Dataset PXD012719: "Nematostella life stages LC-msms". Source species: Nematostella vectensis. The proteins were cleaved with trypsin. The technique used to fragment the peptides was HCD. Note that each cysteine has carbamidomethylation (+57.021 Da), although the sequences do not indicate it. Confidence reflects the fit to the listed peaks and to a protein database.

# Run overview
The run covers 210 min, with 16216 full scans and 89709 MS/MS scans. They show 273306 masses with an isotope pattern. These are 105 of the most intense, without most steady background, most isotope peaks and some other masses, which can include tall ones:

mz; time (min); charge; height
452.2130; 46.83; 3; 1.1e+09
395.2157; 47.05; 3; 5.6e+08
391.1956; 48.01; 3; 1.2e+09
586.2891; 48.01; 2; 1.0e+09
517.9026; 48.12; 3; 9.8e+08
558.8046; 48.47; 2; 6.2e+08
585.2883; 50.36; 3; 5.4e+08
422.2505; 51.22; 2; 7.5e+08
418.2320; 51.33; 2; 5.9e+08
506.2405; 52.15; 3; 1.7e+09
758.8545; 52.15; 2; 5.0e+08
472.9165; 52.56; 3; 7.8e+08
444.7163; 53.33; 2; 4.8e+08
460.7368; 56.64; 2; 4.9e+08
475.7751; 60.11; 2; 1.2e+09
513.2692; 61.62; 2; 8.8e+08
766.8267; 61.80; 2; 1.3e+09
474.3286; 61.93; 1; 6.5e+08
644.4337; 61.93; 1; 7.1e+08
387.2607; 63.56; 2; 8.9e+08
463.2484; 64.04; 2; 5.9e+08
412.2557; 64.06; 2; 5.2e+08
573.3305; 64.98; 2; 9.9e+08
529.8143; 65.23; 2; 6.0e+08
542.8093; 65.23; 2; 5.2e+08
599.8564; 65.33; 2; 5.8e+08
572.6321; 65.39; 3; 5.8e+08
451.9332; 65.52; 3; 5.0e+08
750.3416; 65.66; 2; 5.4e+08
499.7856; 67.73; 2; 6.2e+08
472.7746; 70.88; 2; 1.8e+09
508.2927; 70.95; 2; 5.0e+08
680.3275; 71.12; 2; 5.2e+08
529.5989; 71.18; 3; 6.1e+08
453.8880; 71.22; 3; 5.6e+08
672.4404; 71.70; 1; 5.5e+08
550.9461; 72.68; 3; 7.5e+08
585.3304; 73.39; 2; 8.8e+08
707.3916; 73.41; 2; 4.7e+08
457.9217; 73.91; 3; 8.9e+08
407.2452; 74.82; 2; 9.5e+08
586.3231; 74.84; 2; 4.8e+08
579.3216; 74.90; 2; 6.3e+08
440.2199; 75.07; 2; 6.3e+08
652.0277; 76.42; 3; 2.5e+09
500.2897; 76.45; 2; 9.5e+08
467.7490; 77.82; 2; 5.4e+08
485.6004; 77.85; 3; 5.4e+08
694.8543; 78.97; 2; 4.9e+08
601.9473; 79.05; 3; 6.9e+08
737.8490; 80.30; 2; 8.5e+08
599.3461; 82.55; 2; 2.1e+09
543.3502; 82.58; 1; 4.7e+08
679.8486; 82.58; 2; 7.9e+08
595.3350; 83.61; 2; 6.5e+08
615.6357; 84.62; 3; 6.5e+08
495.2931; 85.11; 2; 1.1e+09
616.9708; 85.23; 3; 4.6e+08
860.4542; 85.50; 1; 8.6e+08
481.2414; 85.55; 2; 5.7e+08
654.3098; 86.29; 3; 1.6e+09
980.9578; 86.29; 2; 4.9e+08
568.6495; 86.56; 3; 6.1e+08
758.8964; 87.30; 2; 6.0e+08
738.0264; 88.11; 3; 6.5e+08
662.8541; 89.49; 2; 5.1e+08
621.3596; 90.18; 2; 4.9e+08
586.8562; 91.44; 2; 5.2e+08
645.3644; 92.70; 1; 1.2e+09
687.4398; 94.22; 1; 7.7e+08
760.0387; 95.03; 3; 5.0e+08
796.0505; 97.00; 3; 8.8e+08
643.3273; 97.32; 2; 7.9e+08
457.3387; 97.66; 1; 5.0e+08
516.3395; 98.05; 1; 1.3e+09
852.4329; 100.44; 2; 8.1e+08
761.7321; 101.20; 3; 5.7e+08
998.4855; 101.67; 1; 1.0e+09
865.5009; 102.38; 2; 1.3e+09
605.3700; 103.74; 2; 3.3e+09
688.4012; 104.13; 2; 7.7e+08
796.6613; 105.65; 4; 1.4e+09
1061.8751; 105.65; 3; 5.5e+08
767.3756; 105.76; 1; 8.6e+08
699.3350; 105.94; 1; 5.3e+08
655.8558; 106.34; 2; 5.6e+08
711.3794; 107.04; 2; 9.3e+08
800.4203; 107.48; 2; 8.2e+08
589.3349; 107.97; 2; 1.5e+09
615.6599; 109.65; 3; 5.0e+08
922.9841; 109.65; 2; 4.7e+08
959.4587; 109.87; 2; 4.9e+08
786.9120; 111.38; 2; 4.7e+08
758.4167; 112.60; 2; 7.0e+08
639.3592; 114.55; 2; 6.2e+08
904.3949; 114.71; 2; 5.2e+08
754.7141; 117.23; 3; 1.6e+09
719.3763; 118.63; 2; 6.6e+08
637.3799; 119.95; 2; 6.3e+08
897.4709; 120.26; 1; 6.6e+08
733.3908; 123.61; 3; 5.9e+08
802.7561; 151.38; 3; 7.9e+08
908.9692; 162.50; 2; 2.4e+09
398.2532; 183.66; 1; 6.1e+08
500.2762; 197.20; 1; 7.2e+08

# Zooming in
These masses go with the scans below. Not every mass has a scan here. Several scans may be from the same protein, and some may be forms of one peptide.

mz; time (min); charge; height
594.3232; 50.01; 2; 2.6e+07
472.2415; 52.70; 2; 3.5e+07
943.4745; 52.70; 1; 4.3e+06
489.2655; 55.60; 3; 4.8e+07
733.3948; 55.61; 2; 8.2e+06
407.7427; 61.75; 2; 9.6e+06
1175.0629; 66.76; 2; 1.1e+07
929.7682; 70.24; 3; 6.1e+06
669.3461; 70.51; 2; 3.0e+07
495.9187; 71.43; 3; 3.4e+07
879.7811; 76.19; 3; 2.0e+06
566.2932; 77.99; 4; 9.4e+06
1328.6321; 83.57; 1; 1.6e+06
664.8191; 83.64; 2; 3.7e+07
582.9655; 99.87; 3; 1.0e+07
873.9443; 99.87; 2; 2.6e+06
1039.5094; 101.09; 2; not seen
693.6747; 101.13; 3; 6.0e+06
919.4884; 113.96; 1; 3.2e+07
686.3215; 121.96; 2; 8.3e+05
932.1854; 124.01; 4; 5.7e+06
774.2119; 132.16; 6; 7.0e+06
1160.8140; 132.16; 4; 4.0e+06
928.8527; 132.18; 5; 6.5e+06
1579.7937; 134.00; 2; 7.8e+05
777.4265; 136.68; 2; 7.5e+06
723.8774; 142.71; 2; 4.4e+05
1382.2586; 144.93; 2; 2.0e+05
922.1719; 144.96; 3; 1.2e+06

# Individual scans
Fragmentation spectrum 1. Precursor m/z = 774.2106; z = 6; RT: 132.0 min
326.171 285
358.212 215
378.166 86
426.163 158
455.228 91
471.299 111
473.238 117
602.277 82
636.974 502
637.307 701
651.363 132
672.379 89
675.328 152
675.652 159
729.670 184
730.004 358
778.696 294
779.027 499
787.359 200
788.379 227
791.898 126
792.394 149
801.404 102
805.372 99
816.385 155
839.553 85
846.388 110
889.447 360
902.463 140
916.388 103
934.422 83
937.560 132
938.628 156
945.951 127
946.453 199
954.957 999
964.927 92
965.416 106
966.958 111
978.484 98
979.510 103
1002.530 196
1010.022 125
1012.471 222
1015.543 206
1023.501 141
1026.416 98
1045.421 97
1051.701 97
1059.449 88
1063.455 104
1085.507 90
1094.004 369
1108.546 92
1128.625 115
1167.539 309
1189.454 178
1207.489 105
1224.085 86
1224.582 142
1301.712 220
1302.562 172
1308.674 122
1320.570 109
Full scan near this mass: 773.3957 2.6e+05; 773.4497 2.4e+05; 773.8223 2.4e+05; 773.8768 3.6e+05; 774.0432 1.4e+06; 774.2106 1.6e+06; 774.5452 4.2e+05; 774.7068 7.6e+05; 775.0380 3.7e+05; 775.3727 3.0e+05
Peak identities: y8 at 979.510 | y9 at 1108.546 | y11 at 1308.674 | y13²⁺ at 791.898 | y16²⁺ at 954.957 | y16³⁺ at 636.974 | y17²⁺ at 1012.471 | y18²⁺ at 1094.004 | y18³⁺ at 729.670 | y19²⁺ at 1167.539 | y19³⁺ at 778.696 | y20²⁺ at 1224.085 | y20³⁺ at 816.385 | b7 at 805.372 | b8 at 934.422 | b9 at 1063.455 | y16-H2O²⁺ at 945.951 | y16-NH3²⁺ at 946.453 | b3-H2O at 326.171 | b4-H2O at 473.238 | b5-H2O at 602.277 | b7-H2O at 787.359 | PFL internal at 358.212 | TFE internal at 378.166 | FYD internal at 426.163 | PFLL internal at 471.299 | y16³⁺ iso1 at 637.307 | y18³⁺ iso1 at 730.004 | y19³⁺ iso1 at 779.027 | y13²⁺ iso1 at 792.394 | y20²⁺ iso1 at 1224.582
Candidate: EITFENAEELTEEGKPFLLLFYDPNDHHSIEEFKEEVAK via the M+3 peak [90%]

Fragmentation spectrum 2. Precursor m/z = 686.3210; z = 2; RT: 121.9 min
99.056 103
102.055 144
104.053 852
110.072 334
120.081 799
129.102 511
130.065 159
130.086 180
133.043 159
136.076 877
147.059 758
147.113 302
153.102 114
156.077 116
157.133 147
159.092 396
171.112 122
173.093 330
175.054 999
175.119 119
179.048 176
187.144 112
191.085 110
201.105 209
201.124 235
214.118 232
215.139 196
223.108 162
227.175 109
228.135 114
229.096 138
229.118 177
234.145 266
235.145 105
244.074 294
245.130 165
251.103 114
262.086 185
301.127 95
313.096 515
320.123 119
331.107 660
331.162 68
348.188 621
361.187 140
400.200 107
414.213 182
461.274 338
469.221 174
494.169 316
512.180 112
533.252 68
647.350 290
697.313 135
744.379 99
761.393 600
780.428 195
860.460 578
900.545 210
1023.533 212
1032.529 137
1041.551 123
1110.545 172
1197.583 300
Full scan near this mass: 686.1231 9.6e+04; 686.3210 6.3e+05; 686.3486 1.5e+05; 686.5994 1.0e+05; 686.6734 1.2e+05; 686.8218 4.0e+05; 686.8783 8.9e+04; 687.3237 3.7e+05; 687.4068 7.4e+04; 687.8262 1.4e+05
Peak identities: y1 at 147.113 | y2 at 234.145 | y3 at 348.188 | y4 at 461.274 | y5 at 647.350 | y6 at 761.393 | y7 at 860.460 | y8 at 1023.533 | y9 at 1110.545 | y10 at 1197.583 | b1 at 175.054 | b2 at 262.086 | b4 at 512.180 | y1-H2O at 129.102 | y1-NH3 at 130.086 | y3-NH3 at 331.162 | b2-H2O at 244.074 | b3-H2O at 331.107 | b4-H2O at 494.169 | a1 at 147.059 | VN internal at 214.118 | SY-CO internal at 223.108 | IN internal at 228.135 | SY internal at 251.103 | NW internal at 301.127 | VNW internal at 400.200 | NWI internal at 414.213 | immonium M at 104.053 | immonium Y at 136.076 | immonium W at 159.092
Candidate: (+43.01)-MSSYVNWINSK [90%]

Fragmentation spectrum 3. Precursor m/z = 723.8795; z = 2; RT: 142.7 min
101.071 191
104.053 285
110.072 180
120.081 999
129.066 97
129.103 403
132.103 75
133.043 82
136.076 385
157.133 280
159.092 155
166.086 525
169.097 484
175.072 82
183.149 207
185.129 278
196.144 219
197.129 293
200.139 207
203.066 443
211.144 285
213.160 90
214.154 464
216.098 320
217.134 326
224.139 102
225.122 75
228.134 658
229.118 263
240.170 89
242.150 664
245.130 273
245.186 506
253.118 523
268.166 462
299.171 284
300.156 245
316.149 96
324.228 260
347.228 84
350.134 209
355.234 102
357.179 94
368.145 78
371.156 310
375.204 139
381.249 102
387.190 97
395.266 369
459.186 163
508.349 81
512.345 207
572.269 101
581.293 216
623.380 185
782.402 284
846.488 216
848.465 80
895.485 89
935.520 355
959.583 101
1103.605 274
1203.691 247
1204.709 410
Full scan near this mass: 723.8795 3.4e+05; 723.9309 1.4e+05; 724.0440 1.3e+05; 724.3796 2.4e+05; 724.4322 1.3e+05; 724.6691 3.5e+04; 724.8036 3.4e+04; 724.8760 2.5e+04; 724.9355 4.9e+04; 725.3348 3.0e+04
Peak identities: y1 at 166.086 | y2 at 253.118 | y3 at 368.145 | y10 at 1103.605 | b2 at 216.098 | b4 at 459.186 | b5 at 572.269 | b7 at 782.402 | b8 at 895.485 | y3-H2O at 350.134 | AID internal at 300.156 | IDS internal at 316.149 | LPL internal at 324.228 | QDL internal at 357.179 | AIDS internal at 387.190 | PLIA internal at 395.266 | PLIAI internal at 508.349 | PLIAID internal at 623.380 | immonium Q at 101.071 | immonium F at 120.081
Candidate: SQQDLPLIAIDSF [99%]

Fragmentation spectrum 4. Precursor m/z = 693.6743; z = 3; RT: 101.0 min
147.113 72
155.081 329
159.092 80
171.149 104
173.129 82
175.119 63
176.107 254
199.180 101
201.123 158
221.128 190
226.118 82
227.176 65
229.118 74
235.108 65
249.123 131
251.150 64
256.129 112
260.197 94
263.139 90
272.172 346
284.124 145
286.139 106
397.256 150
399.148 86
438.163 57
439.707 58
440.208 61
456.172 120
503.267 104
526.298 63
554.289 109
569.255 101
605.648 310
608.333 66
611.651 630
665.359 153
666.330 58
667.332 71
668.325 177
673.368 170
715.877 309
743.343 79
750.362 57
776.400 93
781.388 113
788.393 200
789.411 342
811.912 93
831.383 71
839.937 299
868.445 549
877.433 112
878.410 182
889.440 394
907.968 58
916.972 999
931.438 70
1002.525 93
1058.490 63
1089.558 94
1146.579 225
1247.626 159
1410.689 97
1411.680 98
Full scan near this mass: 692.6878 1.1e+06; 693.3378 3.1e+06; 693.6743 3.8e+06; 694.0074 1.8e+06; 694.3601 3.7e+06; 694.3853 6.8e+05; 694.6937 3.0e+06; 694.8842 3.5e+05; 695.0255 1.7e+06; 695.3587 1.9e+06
Peak identities: y1 at 147.113 | y2 at 260.197 | y3 at 397.256 | y4 at 526.298 | y5 at 673.368 | y6 at 788.393 | y7 at 889.440 | y8 at 1002.525 | y9 at 1089.558 | y10 at 1146.579 | y11 at 1247.626 | y12 at 1410.689 | b2 at 155.081 | b3 at 284.124 | b5 at 456.172 | b6 at 569.255 | b7 at 668.325 | b8 at 831.383 | b5-H2O at 438.163 | a3 at 256.129 | GDI internal at 286.139 | PEGD internal at 399.148
Candidate: GPEGDIVYTGSLTDFEHLK via the M+1 peak [99%]

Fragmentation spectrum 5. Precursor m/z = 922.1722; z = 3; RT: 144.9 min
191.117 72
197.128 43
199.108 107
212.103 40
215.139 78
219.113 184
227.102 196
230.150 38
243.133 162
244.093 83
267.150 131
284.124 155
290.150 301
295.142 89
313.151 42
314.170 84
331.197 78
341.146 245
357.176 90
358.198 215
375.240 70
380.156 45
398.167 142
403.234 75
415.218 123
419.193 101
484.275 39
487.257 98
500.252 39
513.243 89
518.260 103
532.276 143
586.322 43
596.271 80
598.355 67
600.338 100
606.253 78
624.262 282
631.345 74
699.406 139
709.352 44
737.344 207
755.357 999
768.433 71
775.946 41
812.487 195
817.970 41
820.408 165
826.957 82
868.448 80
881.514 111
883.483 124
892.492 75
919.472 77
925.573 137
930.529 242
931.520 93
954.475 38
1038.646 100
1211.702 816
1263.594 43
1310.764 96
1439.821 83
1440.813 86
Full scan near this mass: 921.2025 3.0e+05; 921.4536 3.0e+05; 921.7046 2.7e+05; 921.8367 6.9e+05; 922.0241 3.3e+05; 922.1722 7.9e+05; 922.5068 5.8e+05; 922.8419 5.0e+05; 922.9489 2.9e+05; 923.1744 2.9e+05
Peak identities: y3 at 358.198 | y4 at 415.218 | y8 at 755.357 | y9 at 868.448 | b2 at 215.139 | b6 at 699.406 | b7 at 812.487 | b8 at 925.573 | b9 at 1038.646 | b14²⁺ at 775.946 | y2-H2O at 243.133 | y8-H2O at 737.344 | b2-H2O at 197.128 | b15-NH3²⁺ at 817.970 | b16-NH3²⁺ at 883.483 | PGG internal at 212.103 | GGE internal at 244.093 | EGP internal at 284.124 | PGGE internal at 341.146 | LDQ internal at 357.176 | PGGEG internal at 398.167
Candidate: ITKLDQILLNGNNITMLIPGGEGPEI via the M+1 peak [80%]; alternatively ITKLDQILLN(+0.98)GNNITMLIPGGEGPEI [5%]
Either deamidation, or the instrument picked a heavier isotope.

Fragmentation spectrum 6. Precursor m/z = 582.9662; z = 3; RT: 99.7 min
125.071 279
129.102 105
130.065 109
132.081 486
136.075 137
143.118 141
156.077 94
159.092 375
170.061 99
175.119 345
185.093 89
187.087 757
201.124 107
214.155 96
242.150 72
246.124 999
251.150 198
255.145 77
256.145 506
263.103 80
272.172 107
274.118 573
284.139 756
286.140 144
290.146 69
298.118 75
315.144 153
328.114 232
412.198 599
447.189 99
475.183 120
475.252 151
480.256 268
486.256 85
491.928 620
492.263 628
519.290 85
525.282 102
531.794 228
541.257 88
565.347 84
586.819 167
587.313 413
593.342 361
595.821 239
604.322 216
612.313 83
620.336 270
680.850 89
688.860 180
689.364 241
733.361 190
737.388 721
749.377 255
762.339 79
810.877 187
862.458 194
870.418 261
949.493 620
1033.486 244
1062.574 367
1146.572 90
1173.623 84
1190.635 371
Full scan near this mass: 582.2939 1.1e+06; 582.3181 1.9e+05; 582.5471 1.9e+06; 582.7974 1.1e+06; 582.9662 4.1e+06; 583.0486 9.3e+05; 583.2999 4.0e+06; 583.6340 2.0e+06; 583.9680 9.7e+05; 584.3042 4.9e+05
Peak identities: y1 at 175.119 | y2 at 290.146 | y4 at 519.290 | y5 at 620.336 | y6 at 749.377 | y7 at 862.458 | y8 at 949.493 | y8²⁺ at 475.252 | y9 at 1062.574 | y9²⁺ at 531.794 | y10 at 1190.635 | y10²⁺ at 595.821 | y11²⁺ at 688.860 | y12²⁺ at 737.388 | y12³⁺ at 491.928 | b2 at 274.118 | y10-H2O²⁺ at 586.819 | y10-NH3²⁺ at 587.313 | a2 at 246.124 | IS internal at 201.124 | QI-CO internal at 214.155 | QI internal at 242.150 | WP-CO internal at 256.145 | WP internal at 284.139 | WQ internal at 315.144 | PWQ internal at 412.198 | PWQI internal at 525.282 | PWQIS internal at 612.313 | immonium W at 159.092 | y12³⁺ iso1 at 492.263 | y11²⁺ iso1 at 689.364
Candidate: SWPWQISLETTKDR [99%]

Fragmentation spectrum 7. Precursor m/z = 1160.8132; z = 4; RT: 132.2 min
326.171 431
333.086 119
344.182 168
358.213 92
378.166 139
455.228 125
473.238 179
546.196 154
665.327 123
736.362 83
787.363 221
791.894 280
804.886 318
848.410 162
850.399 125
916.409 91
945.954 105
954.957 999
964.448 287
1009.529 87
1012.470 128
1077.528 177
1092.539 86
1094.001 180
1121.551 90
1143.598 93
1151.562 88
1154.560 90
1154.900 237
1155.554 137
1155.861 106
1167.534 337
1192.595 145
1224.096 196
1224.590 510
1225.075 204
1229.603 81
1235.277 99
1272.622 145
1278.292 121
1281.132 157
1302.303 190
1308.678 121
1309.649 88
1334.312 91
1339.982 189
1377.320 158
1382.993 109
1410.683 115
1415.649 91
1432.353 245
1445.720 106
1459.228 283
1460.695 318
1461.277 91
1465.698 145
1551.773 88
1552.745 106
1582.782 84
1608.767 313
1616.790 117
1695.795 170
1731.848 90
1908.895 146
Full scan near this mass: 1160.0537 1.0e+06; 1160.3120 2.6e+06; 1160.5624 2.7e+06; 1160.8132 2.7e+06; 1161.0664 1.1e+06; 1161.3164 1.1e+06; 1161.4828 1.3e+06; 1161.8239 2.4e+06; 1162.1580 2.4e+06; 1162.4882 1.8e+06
Peak identities: y11 at 1308.678 | y12 at 1445.720 | y13 at 1582.782 | y13²⁺ at 791.894 | y16 at 1908.895 | y16²⁺ at 954.957 | y17²⁺ at 1012.470 | y18²⁺ at 1094.001 | y19²⁺ at 1167.534 | y23²⁺ at 1410.683 | y24²⁺ at 1459.228 | y26²⁺ at 1551.773 | y29³⁺ at 1154.560 | y31³⁺ at 1235.277 | y32³⁺ at 1278.292 | y34³⁺ at 1339.982 | y35³⁺ at 1382.993 | y37³⁺ at 1465.698 | b3 at 344.182 | y16-H2O²⁺ at 945.954 | b3-H2O at 326.171 | b4-H2O at 473.238 | b7-H2O at 787.363 | b8-H2O at 916.409 | parent-H2O⁴⁺ at 1155.554 | PFL internal at 358.213 | TFE internal at 378.166 | y29³⁺ iso1 at 1154.900
Candidate: EITFENAEELTEEGKPFLLLFYDPNDHHSIEEFKEEVAK via the M+3 peak [90%]

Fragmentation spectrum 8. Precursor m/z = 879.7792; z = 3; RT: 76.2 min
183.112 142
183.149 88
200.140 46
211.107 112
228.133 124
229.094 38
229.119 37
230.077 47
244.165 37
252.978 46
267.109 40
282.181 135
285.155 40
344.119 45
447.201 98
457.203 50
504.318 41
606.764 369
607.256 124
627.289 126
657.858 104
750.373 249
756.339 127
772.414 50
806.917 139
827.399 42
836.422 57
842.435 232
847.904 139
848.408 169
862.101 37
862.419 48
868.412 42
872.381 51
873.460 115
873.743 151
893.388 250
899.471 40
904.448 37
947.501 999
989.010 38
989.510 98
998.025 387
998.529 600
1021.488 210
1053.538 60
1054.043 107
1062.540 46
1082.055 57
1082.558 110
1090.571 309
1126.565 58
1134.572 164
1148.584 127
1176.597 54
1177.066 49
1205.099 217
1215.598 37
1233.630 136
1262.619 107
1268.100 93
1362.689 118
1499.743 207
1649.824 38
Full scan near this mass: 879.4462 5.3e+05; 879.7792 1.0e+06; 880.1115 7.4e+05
Peak identities: y5 at 627.289 | y6 at 756.339 | y7 at 893.388 | y7²⁺ at 447.201 | y8 at 1021.488 | y9 at 1134.572 | y10 at 1233.630 | y11 at 1362.689 | y12 at 1499.743 | y12²⁺ at 750.373 | y13²⁺ at 806.917 | y14²⁺ at 842.435 | y16²⁺ at 947.501 | y17²⁺ at 998.025 | y19²⁺ at 1090.571 | y21²⁺ at 1176.597 | y22²⁺ at 1205.099 | b2 at 228.133 | b3 at 285.155 | b5 at 457.203 | y17-H2O²⁺ at 989.010 | y17-NH3²⁺ at 989.510 | y18-NH3²⁺ at 1053.538 | y19-NH3²⁺ at 1082.055 | b2-NH3 at 211.107 | a2 at 200.140 | NGG internal at 229.094 | EV internal at 229.119 | GGD internal at 230.077 | HE internal at 267.109 | PIA internal at 282.181 | NGGD internal at 344.119 | y17²⁺ iso1 at 998.529 | y18-NH3²⁺ iso1 at 1054.043 | y19-NH3²⁺ iso1 at 1082.558
Candidate: LNGGDGQTPIAIHEVIKHESFSMR via the M+1 peak [99%]

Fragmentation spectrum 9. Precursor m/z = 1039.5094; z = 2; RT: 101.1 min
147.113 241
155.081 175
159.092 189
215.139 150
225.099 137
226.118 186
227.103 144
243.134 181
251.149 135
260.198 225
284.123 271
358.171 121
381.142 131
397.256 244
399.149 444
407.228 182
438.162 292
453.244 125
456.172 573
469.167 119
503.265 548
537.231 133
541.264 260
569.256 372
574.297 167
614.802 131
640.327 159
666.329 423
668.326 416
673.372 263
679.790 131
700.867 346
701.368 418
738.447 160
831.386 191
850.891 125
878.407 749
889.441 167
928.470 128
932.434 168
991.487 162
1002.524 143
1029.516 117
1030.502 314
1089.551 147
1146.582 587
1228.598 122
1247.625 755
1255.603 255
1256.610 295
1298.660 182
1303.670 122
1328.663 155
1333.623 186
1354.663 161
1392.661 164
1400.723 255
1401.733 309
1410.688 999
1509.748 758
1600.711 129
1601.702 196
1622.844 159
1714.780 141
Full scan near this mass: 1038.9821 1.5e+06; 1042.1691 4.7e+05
Peak identities: y1 at 147.113 | y2 at 260.198 | y3 at 397.256 | y5 at 673.372 | y7 at 889.441 | y8 at 1002.524 | y9 at 1089.551 | y10 at 1146.582 | y11 at 1247.625 | y12 at 1410.688 | y13 at 1509.748 | y14 at 1622.844 | b2 at 155.081 | b3 at 284.123 | b5 at 456.172 | b6 at 569.256 | b7 at 668.326 | b8 at 831.386 | b9 at 932.434 | b5-H2O at 438.162 | a6 at 541.264 | a7 at 640.327 | parent-H2O²⁺ at 1030.502 | LT internal at 215.139 | PE internal at 227.103 | HL internal at 251.149 | PEGD internal at 399.149
Candidate: GPEGDIVYTGSLTDFEHLK [99%]

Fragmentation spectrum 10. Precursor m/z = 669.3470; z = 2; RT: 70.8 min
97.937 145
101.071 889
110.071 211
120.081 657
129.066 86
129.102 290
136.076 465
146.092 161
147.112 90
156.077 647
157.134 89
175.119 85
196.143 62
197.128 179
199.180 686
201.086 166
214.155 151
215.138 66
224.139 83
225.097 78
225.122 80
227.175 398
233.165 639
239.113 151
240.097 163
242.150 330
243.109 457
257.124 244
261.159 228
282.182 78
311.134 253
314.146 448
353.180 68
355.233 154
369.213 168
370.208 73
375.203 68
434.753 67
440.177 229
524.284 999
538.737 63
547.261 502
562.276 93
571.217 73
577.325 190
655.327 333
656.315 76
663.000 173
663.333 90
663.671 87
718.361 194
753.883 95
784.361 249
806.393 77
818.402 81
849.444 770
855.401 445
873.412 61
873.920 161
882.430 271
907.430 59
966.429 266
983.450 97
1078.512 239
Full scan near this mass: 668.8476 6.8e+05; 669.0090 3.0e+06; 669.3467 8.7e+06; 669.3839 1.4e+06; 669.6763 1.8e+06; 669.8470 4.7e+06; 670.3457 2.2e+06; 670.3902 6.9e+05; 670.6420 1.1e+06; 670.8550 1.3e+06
Peak identities: y1 at 156.077 | y2 at 243.109 | y3 at 314.146 | y5 at 524.284 | y6 at 655.327 | y7 at 784.361 | y8 at 855.401 | y9 at 983.450 | b2 at 227.175 | b3 at 355.233 | y2-H2O at 225.097 | y9-NH3 at 966.429 | y10-H2O²⁺ at 547.261 | a2 at 199.180 | PIA internal at 282.182 | PIAS internal at 369.213 | LQQ internal at 370.208 | immonium Q at 101.071 | immonium H at 110.071
Candidate: ILQQAEMPIASH [99%]

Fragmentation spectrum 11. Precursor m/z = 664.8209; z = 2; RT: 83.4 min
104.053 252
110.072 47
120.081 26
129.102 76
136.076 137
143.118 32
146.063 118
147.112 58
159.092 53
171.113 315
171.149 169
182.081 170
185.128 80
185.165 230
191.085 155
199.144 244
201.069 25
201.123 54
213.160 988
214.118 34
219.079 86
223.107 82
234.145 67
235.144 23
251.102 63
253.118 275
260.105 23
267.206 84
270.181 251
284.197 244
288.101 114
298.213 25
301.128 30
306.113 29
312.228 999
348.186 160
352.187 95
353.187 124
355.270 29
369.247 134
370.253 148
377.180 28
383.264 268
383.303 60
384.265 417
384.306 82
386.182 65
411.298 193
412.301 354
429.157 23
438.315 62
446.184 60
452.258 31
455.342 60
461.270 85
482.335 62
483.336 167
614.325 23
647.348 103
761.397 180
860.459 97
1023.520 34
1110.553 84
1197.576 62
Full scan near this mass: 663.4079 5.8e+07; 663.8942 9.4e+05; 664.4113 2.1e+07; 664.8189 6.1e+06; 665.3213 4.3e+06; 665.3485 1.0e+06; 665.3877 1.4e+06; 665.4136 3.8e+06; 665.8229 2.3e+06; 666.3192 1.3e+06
Against scan 2, this peptide measures about 43.00 Da lighter. The peaks in common include scan 2's y3, y4, y5, y6, y7, y8, y9 and y10. Shifted by that mass: that scan's b2 to 219.079.
Peak identities: y1 at 147.112 | y2 at 234.145 | y3 at 348.186 | y4 at 461.270 | y5 at 647.348 | y6 at 761.397 | y7 at 860.459 | y8 at 1023.520 | y9 at 1110.553 | y10 at 1197.576 | b2 at 219.079 | b3 at 306.113 | y1-H2O at 129.102 | b2-H2O at 201.069 | b3-H2O at 288.101 | a2 at 191.085 | immonium M at 104.053 | immonium Y at 136.076 | immonium W at 159.092
Candidate: MSSYVNWINSK [99%]

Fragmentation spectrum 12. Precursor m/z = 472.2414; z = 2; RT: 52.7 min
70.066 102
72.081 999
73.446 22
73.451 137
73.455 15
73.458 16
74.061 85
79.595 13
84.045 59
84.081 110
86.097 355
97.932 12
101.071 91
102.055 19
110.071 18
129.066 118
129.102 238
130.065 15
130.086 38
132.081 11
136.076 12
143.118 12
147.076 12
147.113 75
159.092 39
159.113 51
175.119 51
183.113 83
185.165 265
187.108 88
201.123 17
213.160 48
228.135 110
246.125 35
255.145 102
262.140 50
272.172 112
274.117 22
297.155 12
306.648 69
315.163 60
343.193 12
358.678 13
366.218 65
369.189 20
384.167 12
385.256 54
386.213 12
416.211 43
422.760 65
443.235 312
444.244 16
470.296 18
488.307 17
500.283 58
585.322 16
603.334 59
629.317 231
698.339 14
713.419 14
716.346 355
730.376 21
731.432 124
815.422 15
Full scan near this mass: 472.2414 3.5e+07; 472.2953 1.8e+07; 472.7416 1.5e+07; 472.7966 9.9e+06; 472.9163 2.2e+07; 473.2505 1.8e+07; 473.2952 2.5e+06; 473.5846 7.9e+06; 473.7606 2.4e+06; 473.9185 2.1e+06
Peak identities: y1 at 175.119 | y2 at 272.172 | y3 at 386.213 | y4 at 443.235 | y5 at 629.317 | y6 at 716.346 | y6²⁺ at 358.678 | y7 at 815.422 | b2 at 129.066 | b3 at 228.135 | b4 at 315.163 | y2-NH3 at 255.145 | y3-NH3 at 369.189 | y5-NH3²⁺ at 306.648 | y6-H2O at 698.339 | b4-H2O at 297.155 | a2 at 101.071 | VS-CO internal at 159.113 | VS internal at 187.108 | SW-CO internal at 246.125 | SW internal at 274.117 | immonium P at 70.066 | immonium V at 72.081 | immonium W at 159.092
Candidate: GAVSWGNPR [99%]

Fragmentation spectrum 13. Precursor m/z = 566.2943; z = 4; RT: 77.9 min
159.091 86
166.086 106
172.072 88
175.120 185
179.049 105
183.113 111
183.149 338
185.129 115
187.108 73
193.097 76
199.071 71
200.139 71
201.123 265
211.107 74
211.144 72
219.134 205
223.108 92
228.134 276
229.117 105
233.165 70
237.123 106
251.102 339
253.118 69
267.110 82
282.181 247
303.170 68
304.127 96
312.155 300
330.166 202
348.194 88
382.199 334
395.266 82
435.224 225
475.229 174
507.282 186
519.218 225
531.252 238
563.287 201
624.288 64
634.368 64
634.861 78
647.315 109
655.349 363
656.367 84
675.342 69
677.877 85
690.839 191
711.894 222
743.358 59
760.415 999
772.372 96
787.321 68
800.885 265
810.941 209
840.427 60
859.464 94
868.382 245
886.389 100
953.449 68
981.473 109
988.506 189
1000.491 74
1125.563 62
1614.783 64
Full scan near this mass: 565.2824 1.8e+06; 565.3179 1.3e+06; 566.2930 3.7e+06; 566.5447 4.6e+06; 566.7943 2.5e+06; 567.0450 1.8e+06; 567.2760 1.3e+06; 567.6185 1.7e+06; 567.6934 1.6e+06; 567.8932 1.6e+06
Peak identities: y1 at 166.086 | y2 at 253.118 | y4 at 519.218 | y5 at 647.315 | y7 at 859.464 | y8 at 988.506 | y9 at 1125.563 | y9²⁺ at 563.287 | y11²⁺ at 655.349 | y12²⁺ at 711.894 | y13²⁺ at 760.415 | y13³⁺ at 507.282 | y14²⁺ at 810.941 | b2 at 228.134 | b2-NH3 at 211.107 | a2 at 200.139 | PIA internal at 282.181 | PIAI internal at 395.266
Candidate: LNGGDGQTPIAIHEVIKHESF [99%]

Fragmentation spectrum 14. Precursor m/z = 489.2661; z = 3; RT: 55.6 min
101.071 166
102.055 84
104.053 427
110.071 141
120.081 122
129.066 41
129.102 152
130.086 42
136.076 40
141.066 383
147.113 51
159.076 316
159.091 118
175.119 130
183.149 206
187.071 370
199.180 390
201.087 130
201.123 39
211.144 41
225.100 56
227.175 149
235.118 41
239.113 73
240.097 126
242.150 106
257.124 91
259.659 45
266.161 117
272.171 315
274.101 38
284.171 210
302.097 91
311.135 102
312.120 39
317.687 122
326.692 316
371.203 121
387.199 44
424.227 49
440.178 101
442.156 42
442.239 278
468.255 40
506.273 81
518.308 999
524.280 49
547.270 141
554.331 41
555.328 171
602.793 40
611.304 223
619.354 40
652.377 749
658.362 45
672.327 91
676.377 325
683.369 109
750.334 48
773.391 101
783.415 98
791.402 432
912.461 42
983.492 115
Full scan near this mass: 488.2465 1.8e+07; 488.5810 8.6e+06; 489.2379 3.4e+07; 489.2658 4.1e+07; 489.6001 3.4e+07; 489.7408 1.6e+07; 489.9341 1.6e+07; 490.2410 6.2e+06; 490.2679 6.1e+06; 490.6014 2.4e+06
Against scan 10, the neutral mass is about 128.10 Da heavier. The peaks in common include that scan's b2. Shifted by that mass: scan 10's y1 to 284.171 (y2 here), y2 to 371.203 (y3 here), y3 to 442.239 (y4 here), y5 to 652.377 (y6 here), y6 to 783.415 (y7 here).
Peak identities: y1 at 147.113 | y2 at 284.171 | y3 at 371.203 | y4 at 442.239 | y5 at 555.328 | y6 at 652.377 | y6²⁺ at 326.692 | y7 at 783.415 | y8 at 912.461 | y9 at 983.492 | b2 at 227.175 | b5 at 554.331 | b6 at 683.369 | y1-H2O at 129.102 | y1-NH3 at 130.086 | y2-H2O at 266.161 | y4-H2O at 424.227 | y6-H2O²⁺ at 317.687 | y10-H2O²⁺ at 547.270 | y11-H2O²⁺ at 611.304 | a2 at 199.180 | PIASH internal at 506.273 | immonium Q at 101.071 | immonium E at 102.055 | immonium M at 104.053 | immonium H at 110.071
Candidate: ILQQAEMPIASHK [99%]

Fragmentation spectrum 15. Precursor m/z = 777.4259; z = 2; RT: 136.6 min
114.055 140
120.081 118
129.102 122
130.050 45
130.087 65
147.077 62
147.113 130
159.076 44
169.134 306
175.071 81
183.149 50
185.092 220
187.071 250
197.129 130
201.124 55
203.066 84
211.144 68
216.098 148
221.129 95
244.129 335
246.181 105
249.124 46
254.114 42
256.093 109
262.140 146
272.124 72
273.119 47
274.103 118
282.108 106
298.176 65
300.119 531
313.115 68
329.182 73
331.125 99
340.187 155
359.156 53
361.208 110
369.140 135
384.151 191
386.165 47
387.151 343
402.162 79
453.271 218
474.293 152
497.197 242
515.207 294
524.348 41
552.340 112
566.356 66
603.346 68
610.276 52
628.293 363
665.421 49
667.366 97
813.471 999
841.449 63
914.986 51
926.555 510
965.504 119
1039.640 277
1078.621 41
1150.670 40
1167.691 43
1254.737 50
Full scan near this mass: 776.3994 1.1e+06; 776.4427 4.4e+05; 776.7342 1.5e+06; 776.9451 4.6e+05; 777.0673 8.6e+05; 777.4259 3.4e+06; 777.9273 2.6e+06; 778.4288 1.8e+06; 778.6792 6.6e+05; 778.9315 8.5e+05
Peak identities: y1 at 147.113 | y2 at 262.140 | y3 at 361.208 | y4 at 474.293 | y7 at 813.471 | y8 at 926.555 | y9 at 1039.640 | y10 at 1167.691 | y11 at 1254.737 | b1 at 114.055 | b2 at 185.092 | b3 at 300.119 | b4 at 387.151 | b5 at 515.207 | b6 at 628.293 | y1-H2O at 129.102 | y1-NH3 at 130.087 | y2-H2O at 244.129 | y10-NH3 at 1150.670 | b3-H2O at 282.108 | b4-H2O at 369.140 | b5-H2O at 497.197 | a3 at 272.124 | a4 at 359.156 | AD-CO internal at 159.076 | DS-CO internal at 175.071 | LP-CO internal at 183.149 | AD internal at 187.071 | DS internal at 203.066 | LP internal at 211.144 | SQ internal at 216.098 | ADS-H2O internal at 256.093 | ADS internal at 274.103 | DSQ-H2O internal at 313.115 | SQL internal at 329.182 | DSQ internal at 331.125 | PLE internal at 340.187 | ADSQ internal at 402.162 | LPLE internal at 453.271 | PLELV internal at 552.340 | PLELVD internal at 667.366
Candidate: (+42.01)-AADSQLLPLELVDK [99%]

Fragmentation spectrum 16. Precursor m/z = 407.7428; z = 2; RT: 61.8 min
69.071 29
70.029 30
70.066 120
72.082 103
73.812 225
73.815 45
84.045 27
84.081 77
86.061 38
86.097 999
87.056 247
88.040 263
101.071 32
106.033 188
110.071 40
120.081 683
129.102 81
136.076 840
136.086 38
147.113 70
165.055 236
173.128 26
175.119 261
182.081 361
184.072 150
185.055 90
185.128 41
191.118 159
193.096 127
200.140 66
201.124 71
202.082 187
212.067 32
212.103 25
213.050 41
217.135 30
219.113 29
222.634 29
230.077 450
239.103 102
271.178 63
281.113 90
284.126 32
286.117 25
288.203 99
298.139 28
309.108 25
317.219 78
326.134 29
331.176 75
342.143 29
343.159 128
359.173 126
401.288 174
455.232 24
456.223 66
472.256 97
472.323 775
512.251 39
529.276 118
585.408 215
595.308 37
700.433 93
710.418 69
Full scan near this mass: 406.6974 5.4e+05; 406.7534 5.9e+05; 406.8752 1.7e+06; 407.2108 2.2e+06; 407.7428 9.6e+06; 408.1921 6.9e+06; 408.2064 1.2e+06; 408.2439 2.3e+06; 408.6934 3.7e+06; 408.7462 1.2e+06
Peak identities: y1 at 175.119 | y2 at 288.203 | y3 at 401.288 | y4 at 472.323 | y5 at 585.408 | y6 at 700.433 | b2 at 230.077 | b3 at 343.159 | y2-NH3 at 271.178 | b2-H2O at 212.067 | b2-NH3 at 213.050 | b3-NH3 at 326.134 | a1 at 87.056 | a2 at 202.082 | IA internal at 185.128 | immonium L/I at 86.097 | immonium D at 88.040
Candidate: NDIALIR [50%]; alternatively NDLALIR [25%]; alternatively NDIALLR [25%]
I/L variants: identical fragment masses.

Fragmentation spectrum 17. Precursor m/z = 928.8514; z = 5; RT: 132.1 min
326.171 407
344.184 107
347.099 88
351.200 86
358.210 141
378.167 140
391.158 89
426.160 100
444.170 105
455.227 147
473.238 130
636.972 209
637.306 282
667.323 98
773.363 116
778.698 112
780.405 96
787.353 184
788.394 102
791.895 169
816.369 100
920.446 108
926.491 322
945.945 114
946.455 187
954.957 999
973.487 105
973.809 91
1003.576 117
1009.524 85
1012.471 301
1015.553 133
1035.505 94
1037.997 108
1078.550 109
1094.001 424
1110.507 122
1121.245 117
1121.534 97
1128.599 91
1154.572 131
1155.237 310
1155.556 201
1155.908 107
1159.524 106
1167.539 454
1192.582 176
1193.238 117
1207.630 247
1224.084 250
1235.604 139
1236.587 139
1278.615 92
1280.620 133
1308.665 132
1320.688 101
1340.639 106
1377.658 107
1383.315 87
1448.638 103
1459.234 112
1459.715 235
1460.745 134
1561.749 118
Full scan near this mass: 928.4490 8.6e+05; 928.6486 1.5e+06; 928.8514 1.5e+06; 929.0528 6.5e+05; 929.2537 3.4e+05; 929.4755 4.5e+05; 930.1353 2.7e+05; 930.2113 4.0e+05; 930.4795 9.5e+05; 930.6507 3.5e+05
Peak identities: y11 at 1308.665 | y13²⁺ at 791.895 | y16²⁺ at 954.957 | y16³⁺ at 636.972 | y17²⁺ at 1012.471 | y18²⁺ at 1094.001 | y19²⁺ at 1167.539 | y19³⁺ at 778.698 | y20²⁺ at 1224.084 | y21²⁺ at 1280.620 | y24²⁺ at 1459.234 | y29³⁺ at 1154.572 | b3 at 344.184 | y16-H2O²⁺ at 945.945 | y16-NH3²⁺ at 946.455 | b3-H2O at 326.171 | b4-H2O at 473.238 | b7-H2O at 787.353 | b10-NH3 at 1159.524 | PFL internal at 358.210 | TFE internal at 378.167 | FEN internal at 391.158 | ENAE internal at 444.170 | y16³⁺ iso1 at 637.306
Candidate: EITFENAEELTEEGKPFLLLFYDPNDHHSIEEFKEEVAK via the M+3 peak [80%]; alternatively EITFEN(+0.98)AEELTEEGKPFLLLFYDPNDHHSIEEFKEEVAK via the M+2 peak [10%]
Either deamidation, or the instrument picked a heavier isotope.

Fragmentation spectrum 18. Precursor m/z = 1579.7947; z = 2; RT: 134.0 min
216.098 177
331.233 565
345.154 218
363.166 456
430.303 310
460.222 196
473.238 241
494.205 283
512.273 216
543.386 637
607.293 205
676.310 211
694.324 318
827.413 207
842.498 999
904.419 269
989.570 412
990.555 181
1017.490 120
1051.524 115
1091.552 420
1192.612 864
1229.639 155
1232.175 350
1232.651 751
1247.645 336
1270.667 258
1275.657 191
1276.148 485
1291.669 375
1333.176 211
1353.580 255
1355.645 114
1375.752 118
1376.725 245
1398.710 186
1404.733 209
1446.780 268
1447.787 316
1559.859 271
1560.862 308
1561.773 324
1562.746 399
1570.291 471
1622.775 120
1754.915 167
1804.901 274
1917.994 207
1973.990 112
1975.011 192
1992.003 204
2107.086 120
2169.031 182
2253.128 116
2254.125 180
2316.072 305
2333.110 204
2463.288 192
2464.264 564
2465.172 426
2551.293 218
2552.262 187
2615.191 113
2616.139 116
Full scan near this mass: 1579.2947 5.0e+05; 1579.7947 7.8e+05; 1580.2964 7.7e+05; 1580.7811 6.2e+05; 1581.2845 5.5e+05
Peak identities: y3 at 331.233 | y4 at 430.303 | y5 at 543.386 | y8 at 842.498 | y9 at 989.570 | y11 at 1247.645 | y12 at 1375.752 | y13 at 1446.780 | y14 at 1559.859 | y18 at 1992.003 | y20 at 2254.125 | y22 at 2464.264 | y22²⁺ at 1232.651 | y23 at 2551.293 | y23²⁺ at 1276.148 | b3 at 363.166 | b4 at 494.205 | b5 at 607.293 | b6 at 694.324 | b9 at 1051.524 | b19 at 2169.031 | b20 at 2316.072 | b23 at 2615.191 | y11-H2O at 1229.639 | y18-H2O at 1973.990 | y18-NH3 at 1975.011 | b3-H2O at 345.154 | b6-H2O at 676.310 | b24-H2O²⁺ at 1355.645 | parent-H2O²⁺ at 1570.291 | SQ internal at 216.098 | SQML internal at 460.222 | PIFD internal at 473.238 | PSDLV internal at 512.273 | y13 iso1 at 1447.787 | y14 iso1 at 1560.862
Candidate: FSQMLSPIFDQ(+0.98)TSDIAKEEFPSDLVLAK via the M+1 peak [90%]

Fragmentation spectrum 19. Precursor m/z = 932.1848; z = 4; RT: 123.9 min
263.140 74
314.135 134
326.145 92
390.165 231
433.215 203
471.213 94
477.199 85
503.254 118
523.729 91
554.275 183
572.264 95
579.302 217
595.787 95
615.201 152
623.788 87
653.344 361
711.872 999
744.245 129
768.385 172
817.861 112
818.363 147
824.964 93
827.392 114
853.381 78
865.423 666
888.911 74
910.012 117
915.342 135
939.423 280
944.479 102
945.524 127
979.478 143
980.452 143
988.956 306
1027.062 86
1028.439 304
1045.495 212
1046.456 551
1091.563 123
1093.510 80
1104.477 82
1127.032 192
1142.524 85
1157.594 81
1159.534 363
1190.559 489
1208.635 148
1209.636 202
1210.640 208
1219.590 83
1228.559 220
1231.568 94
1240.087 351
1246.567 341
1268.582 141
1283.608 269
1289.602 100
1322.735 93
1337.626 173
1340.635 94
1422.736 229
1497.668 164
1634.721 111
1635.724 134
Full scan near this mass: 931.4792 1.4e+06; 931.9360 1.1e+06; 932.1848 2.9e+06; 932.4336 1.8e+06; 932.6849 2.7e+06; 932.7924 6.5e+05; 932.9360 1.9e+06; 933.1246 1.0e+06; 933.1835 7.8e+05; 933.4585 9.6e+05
Peak identities: y4 at 554.275 | y5 at 653.344 | y7 at 865.423 | y7²⁺ at 433.215 | y8 at 979.478 | y9 at 1093.510 | y10 at 1190.559 | y10²⁺ at 595.787 | y11 at 1337.626 | y12 at 1497.668 | y13 at 1634.721 | y13²⁺ at 817.861 | y14²⁺ at 853.381 | y15²⁺ at 888.911 | y16²⁺ at 939.423 | y17²⁺ at 988.956 | y18²⁺ at 1045.495 | y19²⁺ at 1127.032 | y21²⁺ at 1240.087 | y22²⁺ at 1283.608 | b3 at 471.213 | b4 at 572.264 | b9 at 1046.456 | b9²⁺ at 523.729 | b10 at 1159.534 | b11 at 1246.567 | b11²⁺ at 623.788 | b14 at 1635.724 | b14²⁺ at 818.363 | y17-NH3²⁺ at 980.452 | y21-NH3²⁺ at 1231.568 | b9-H2O at 1028.439 | b11-H2O at 1228.559 | SPE internal at 314.135 | PNN internal at 326.145 | PEY internal at 390.165 | SPEY internal at 477.199
Candidate: WFHTCGGSLISPEYIVTAAHCFPNNPDVTMFR via the M+1 peak [99%]

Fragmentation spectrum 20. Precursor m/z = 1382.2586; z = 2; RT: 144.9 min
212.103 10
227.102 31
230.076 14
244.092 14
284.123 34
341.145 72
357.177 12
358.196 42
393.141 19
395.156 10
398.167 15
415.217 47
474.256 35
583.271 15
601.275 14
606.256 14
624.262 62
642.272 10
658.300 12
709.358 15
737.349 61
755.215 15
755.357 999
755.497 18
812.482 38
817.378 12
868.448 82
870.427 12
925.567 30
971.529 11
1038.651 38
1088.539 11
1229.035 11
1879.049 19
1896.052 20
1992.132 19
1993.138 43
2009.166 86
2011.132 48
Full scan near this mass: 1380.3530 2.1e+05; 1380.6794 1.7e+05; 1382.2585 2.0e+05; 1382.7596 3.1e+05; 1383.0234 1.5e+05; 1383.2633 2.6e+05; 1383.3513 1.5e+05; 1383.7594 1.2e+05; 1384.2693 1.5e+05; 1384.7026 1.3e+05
Peak identities: y3 at 358.196 | y4 at 415.217 | y6 at 601.275 | y7 at 658.300 | y8 at 755.357 | y9 at 868.448 | b7 at 812.482 | b8 at 925.567 | b9 at 1038.651 | b17 at 1896.052 | y6-H2O at 583.271 | y8-H2O at 737.349 | b17-NH3 at 1879.049 | b18-NH3 at 1992.132 | PGG internal at 212.103 | PE internal at 227.102 | DQ internal at 244.092 | EGP internal at 284.123 | PGGE internal at 341.145 | LDQ internal at 357.177 | PGGEG internal at 398.167 | b18-NH3 iso1 at 1993.138
Candidate: ITKLDQILLNGNNITMLIPGGEGPEI [90%]

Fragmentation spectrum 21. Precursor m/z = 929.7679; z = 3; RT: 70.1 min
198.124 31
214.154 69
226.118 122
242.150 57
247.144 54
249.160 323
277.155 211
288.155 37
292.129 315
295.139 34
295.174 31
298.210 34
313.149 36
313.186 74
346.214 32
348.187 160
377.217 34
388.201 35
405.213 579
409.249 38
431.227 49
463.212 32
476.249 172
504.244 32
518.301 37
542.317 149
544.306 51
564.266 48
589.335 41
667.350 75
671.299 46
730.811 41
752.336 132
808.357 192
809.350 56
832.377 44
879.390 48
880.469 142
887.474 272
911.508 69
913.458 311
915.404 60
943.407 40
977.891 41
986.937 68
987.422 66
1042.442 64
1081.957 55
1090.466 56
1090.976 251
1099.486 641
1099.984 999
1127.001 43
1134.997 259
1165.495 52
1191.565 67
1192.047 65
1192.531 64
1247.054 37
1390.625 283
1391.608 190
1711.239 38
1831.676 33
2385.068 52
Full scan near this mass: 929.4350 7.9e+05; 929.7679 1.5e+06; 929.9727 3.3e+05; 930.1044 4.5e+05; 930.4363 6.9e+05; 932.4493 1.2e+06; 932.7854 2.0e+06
Peak identities: y6 at 564.266 | y19²⁺ at 1099.486 | y20²⁺ at 1134.997 | y21²⁺ at 1191.565 | b3 at 405.213 | b4 at 518.301 | b5 at 589.335 | b5²⁺ at 295.174 | y3-NH3 at 288.155 | y19-H2O²⁺ at 1090.466 | y19-NH3²⁺ at 1090.976 | y22-NH3²⁺ at 1247.054 | a3 at 377.217 | y19²⁺ iso1 at 1099.984
Candidate: FEKLAEEFREDCEFHVGVGDSSAK via the M+1 peak [60%]

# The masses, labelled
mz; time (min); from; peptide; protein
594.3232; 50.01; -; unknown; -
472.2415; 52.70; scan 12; GAVSWGNPR; Peptidase S1 domain-containing protein (A7RJF4)
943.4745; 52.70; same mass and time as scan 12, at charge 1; GAVSWGNPR; Peptidase S1 domain-containing protein (A7RJF4)
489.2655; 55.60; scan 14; ILQQAEMPIASHK; Peptidase S1 domain-containing protein (A7RJF4)
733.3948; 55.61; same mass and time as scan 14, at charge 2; ILQQAEMPIASHK; Peptidase S1 domain-containing protein (A7RJF4)
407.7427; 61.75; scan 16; NDIALIR (I or L uncertain); Peptidase S1 domain-containing protein (A7RJF4)
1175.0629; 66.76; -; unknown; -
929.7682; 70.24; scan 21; FEKLAEEFREDCEFHVGVGDSSAK via the M+1 peak (uncertain); Thioredoxin domain-containing protein (A7SG87), if the peptide is right
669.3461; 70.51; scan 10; ILQQAEMPIASH; Peptidase S1 domain-containing protein (A7RJF4)
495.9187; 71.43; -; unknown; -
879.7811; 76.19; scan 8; LNGGDGQTPIAIHEVIKHESFSMR via the M+1 peak; Peptidase S1 domain-containing protein (A7RJF4)
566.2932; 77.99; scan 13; LNGGDGQTPIAIHEVIKHESF; Peptidase S1 domain-containing protein (A7RJF4)
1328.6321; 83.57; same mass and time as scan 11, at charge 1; MSSYVNWINSK; Peptidase S1 domain-containing protein (A7RJF4)
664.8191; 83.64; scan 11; MSSYVNWINSK; Peptidase S1 domain-containing protein (A7RJF4)
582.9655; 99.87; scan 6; SWPWQISLETTKDR; Peptidase S1 domain-containing protein (A7RJF4)
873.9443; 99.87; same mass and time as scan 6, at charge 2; SWPWQISLETTKDR; Peptidase S1 domain-containing protein (A7RJF4)
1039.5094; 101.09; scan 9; GPEGDIVYTGSLTDFEHLK; Thioredoxin domain-containing protein (A7SG87)
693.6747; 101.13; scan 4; GPEGDIVYTGSLTDFEHLK via the M+1 peak; Thioredoxin domain-containing protein (A7SG87)
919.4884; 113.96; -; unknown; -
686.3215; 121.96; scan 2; (+43.01)-MSSYVNWINSK; Peptidase S1 domain-containing protein (A7RJF4)
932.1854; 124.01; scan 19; WFHTCGGSLISPEYIVTAAHCFPNNPDVTMFR via the M+1 peak; Peptidase S1 domain-containing protein (A7RJF4)
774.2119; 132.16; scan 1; EITFENAEELTEEGKPFLLLFYDPNDHHSIEEFKEEVAK via the M+3 peak; Thioredoxin domain-containing protein (A7SG87)
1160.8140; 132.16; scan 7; EITFENAEELTEEGKPFLLLFYDPNDHHSIEEFKEEVAK via the M+3 peak; Thioredoxin domain-containing protein (A7SG87)
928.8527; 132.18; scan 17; EITFENAEELTEEGKPFLLLFYDPNDHHSIEEFKEEVAK via the M+3 peak (uncertain); Thioredoxin domain-containing protein (A7SG87)
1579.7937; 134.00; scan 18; FSQMLSPIFDQ(+0.98)TSDIAKEEFPSDLVLAK via the M+1 peak; Thioredoxin domain-containing protein (A7SG87)
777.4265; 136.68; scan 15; (+42.01)-AADSQLLPLELVDK; LSM5
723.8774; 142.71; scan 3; SQQDLPLIAIDSF; Thioredoxin domain-containing protein (A7SG87)
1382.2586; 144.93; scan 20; ITKLDQILLNGNNITMLIPGGEGPEI; LSM5
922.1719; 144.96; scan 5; ITKLDQILLNGNNITMLIPGGEGPEI via the M+1 peak (uncertain); LSM5

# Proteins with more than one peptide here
- Scans 1, 3, 4, 7, 9, 17 and 18: 4 peptides of Thioredoxin domain-containing protein (NEMVEDRAFT_v1g237233, A7SG87). These scans cover residues 56-83, 210-228, 241-279 and 308-320 of its 428 residues. Scan 21 may belong here too.
- Scans 2, 6, 8, 10, 11, 12, 13, 14, 16 and 19: 9 peptides of Peptidase S1 domain-containing protein (NEMVEDRAFT_v1g83864, A7RJF4). These scans cover residues 11-24, 27-58, 67-90, 94-100, 146-158, 210-218 and 231-241 of its 251 residues.
- Scans 5, 15 and 20: 2 peptides of U6 snRNA-associated Sm-like protein LSm5 (LSM5, A7RHV2). These scans cover residues 2-15 and 61-86 of its 86 residues.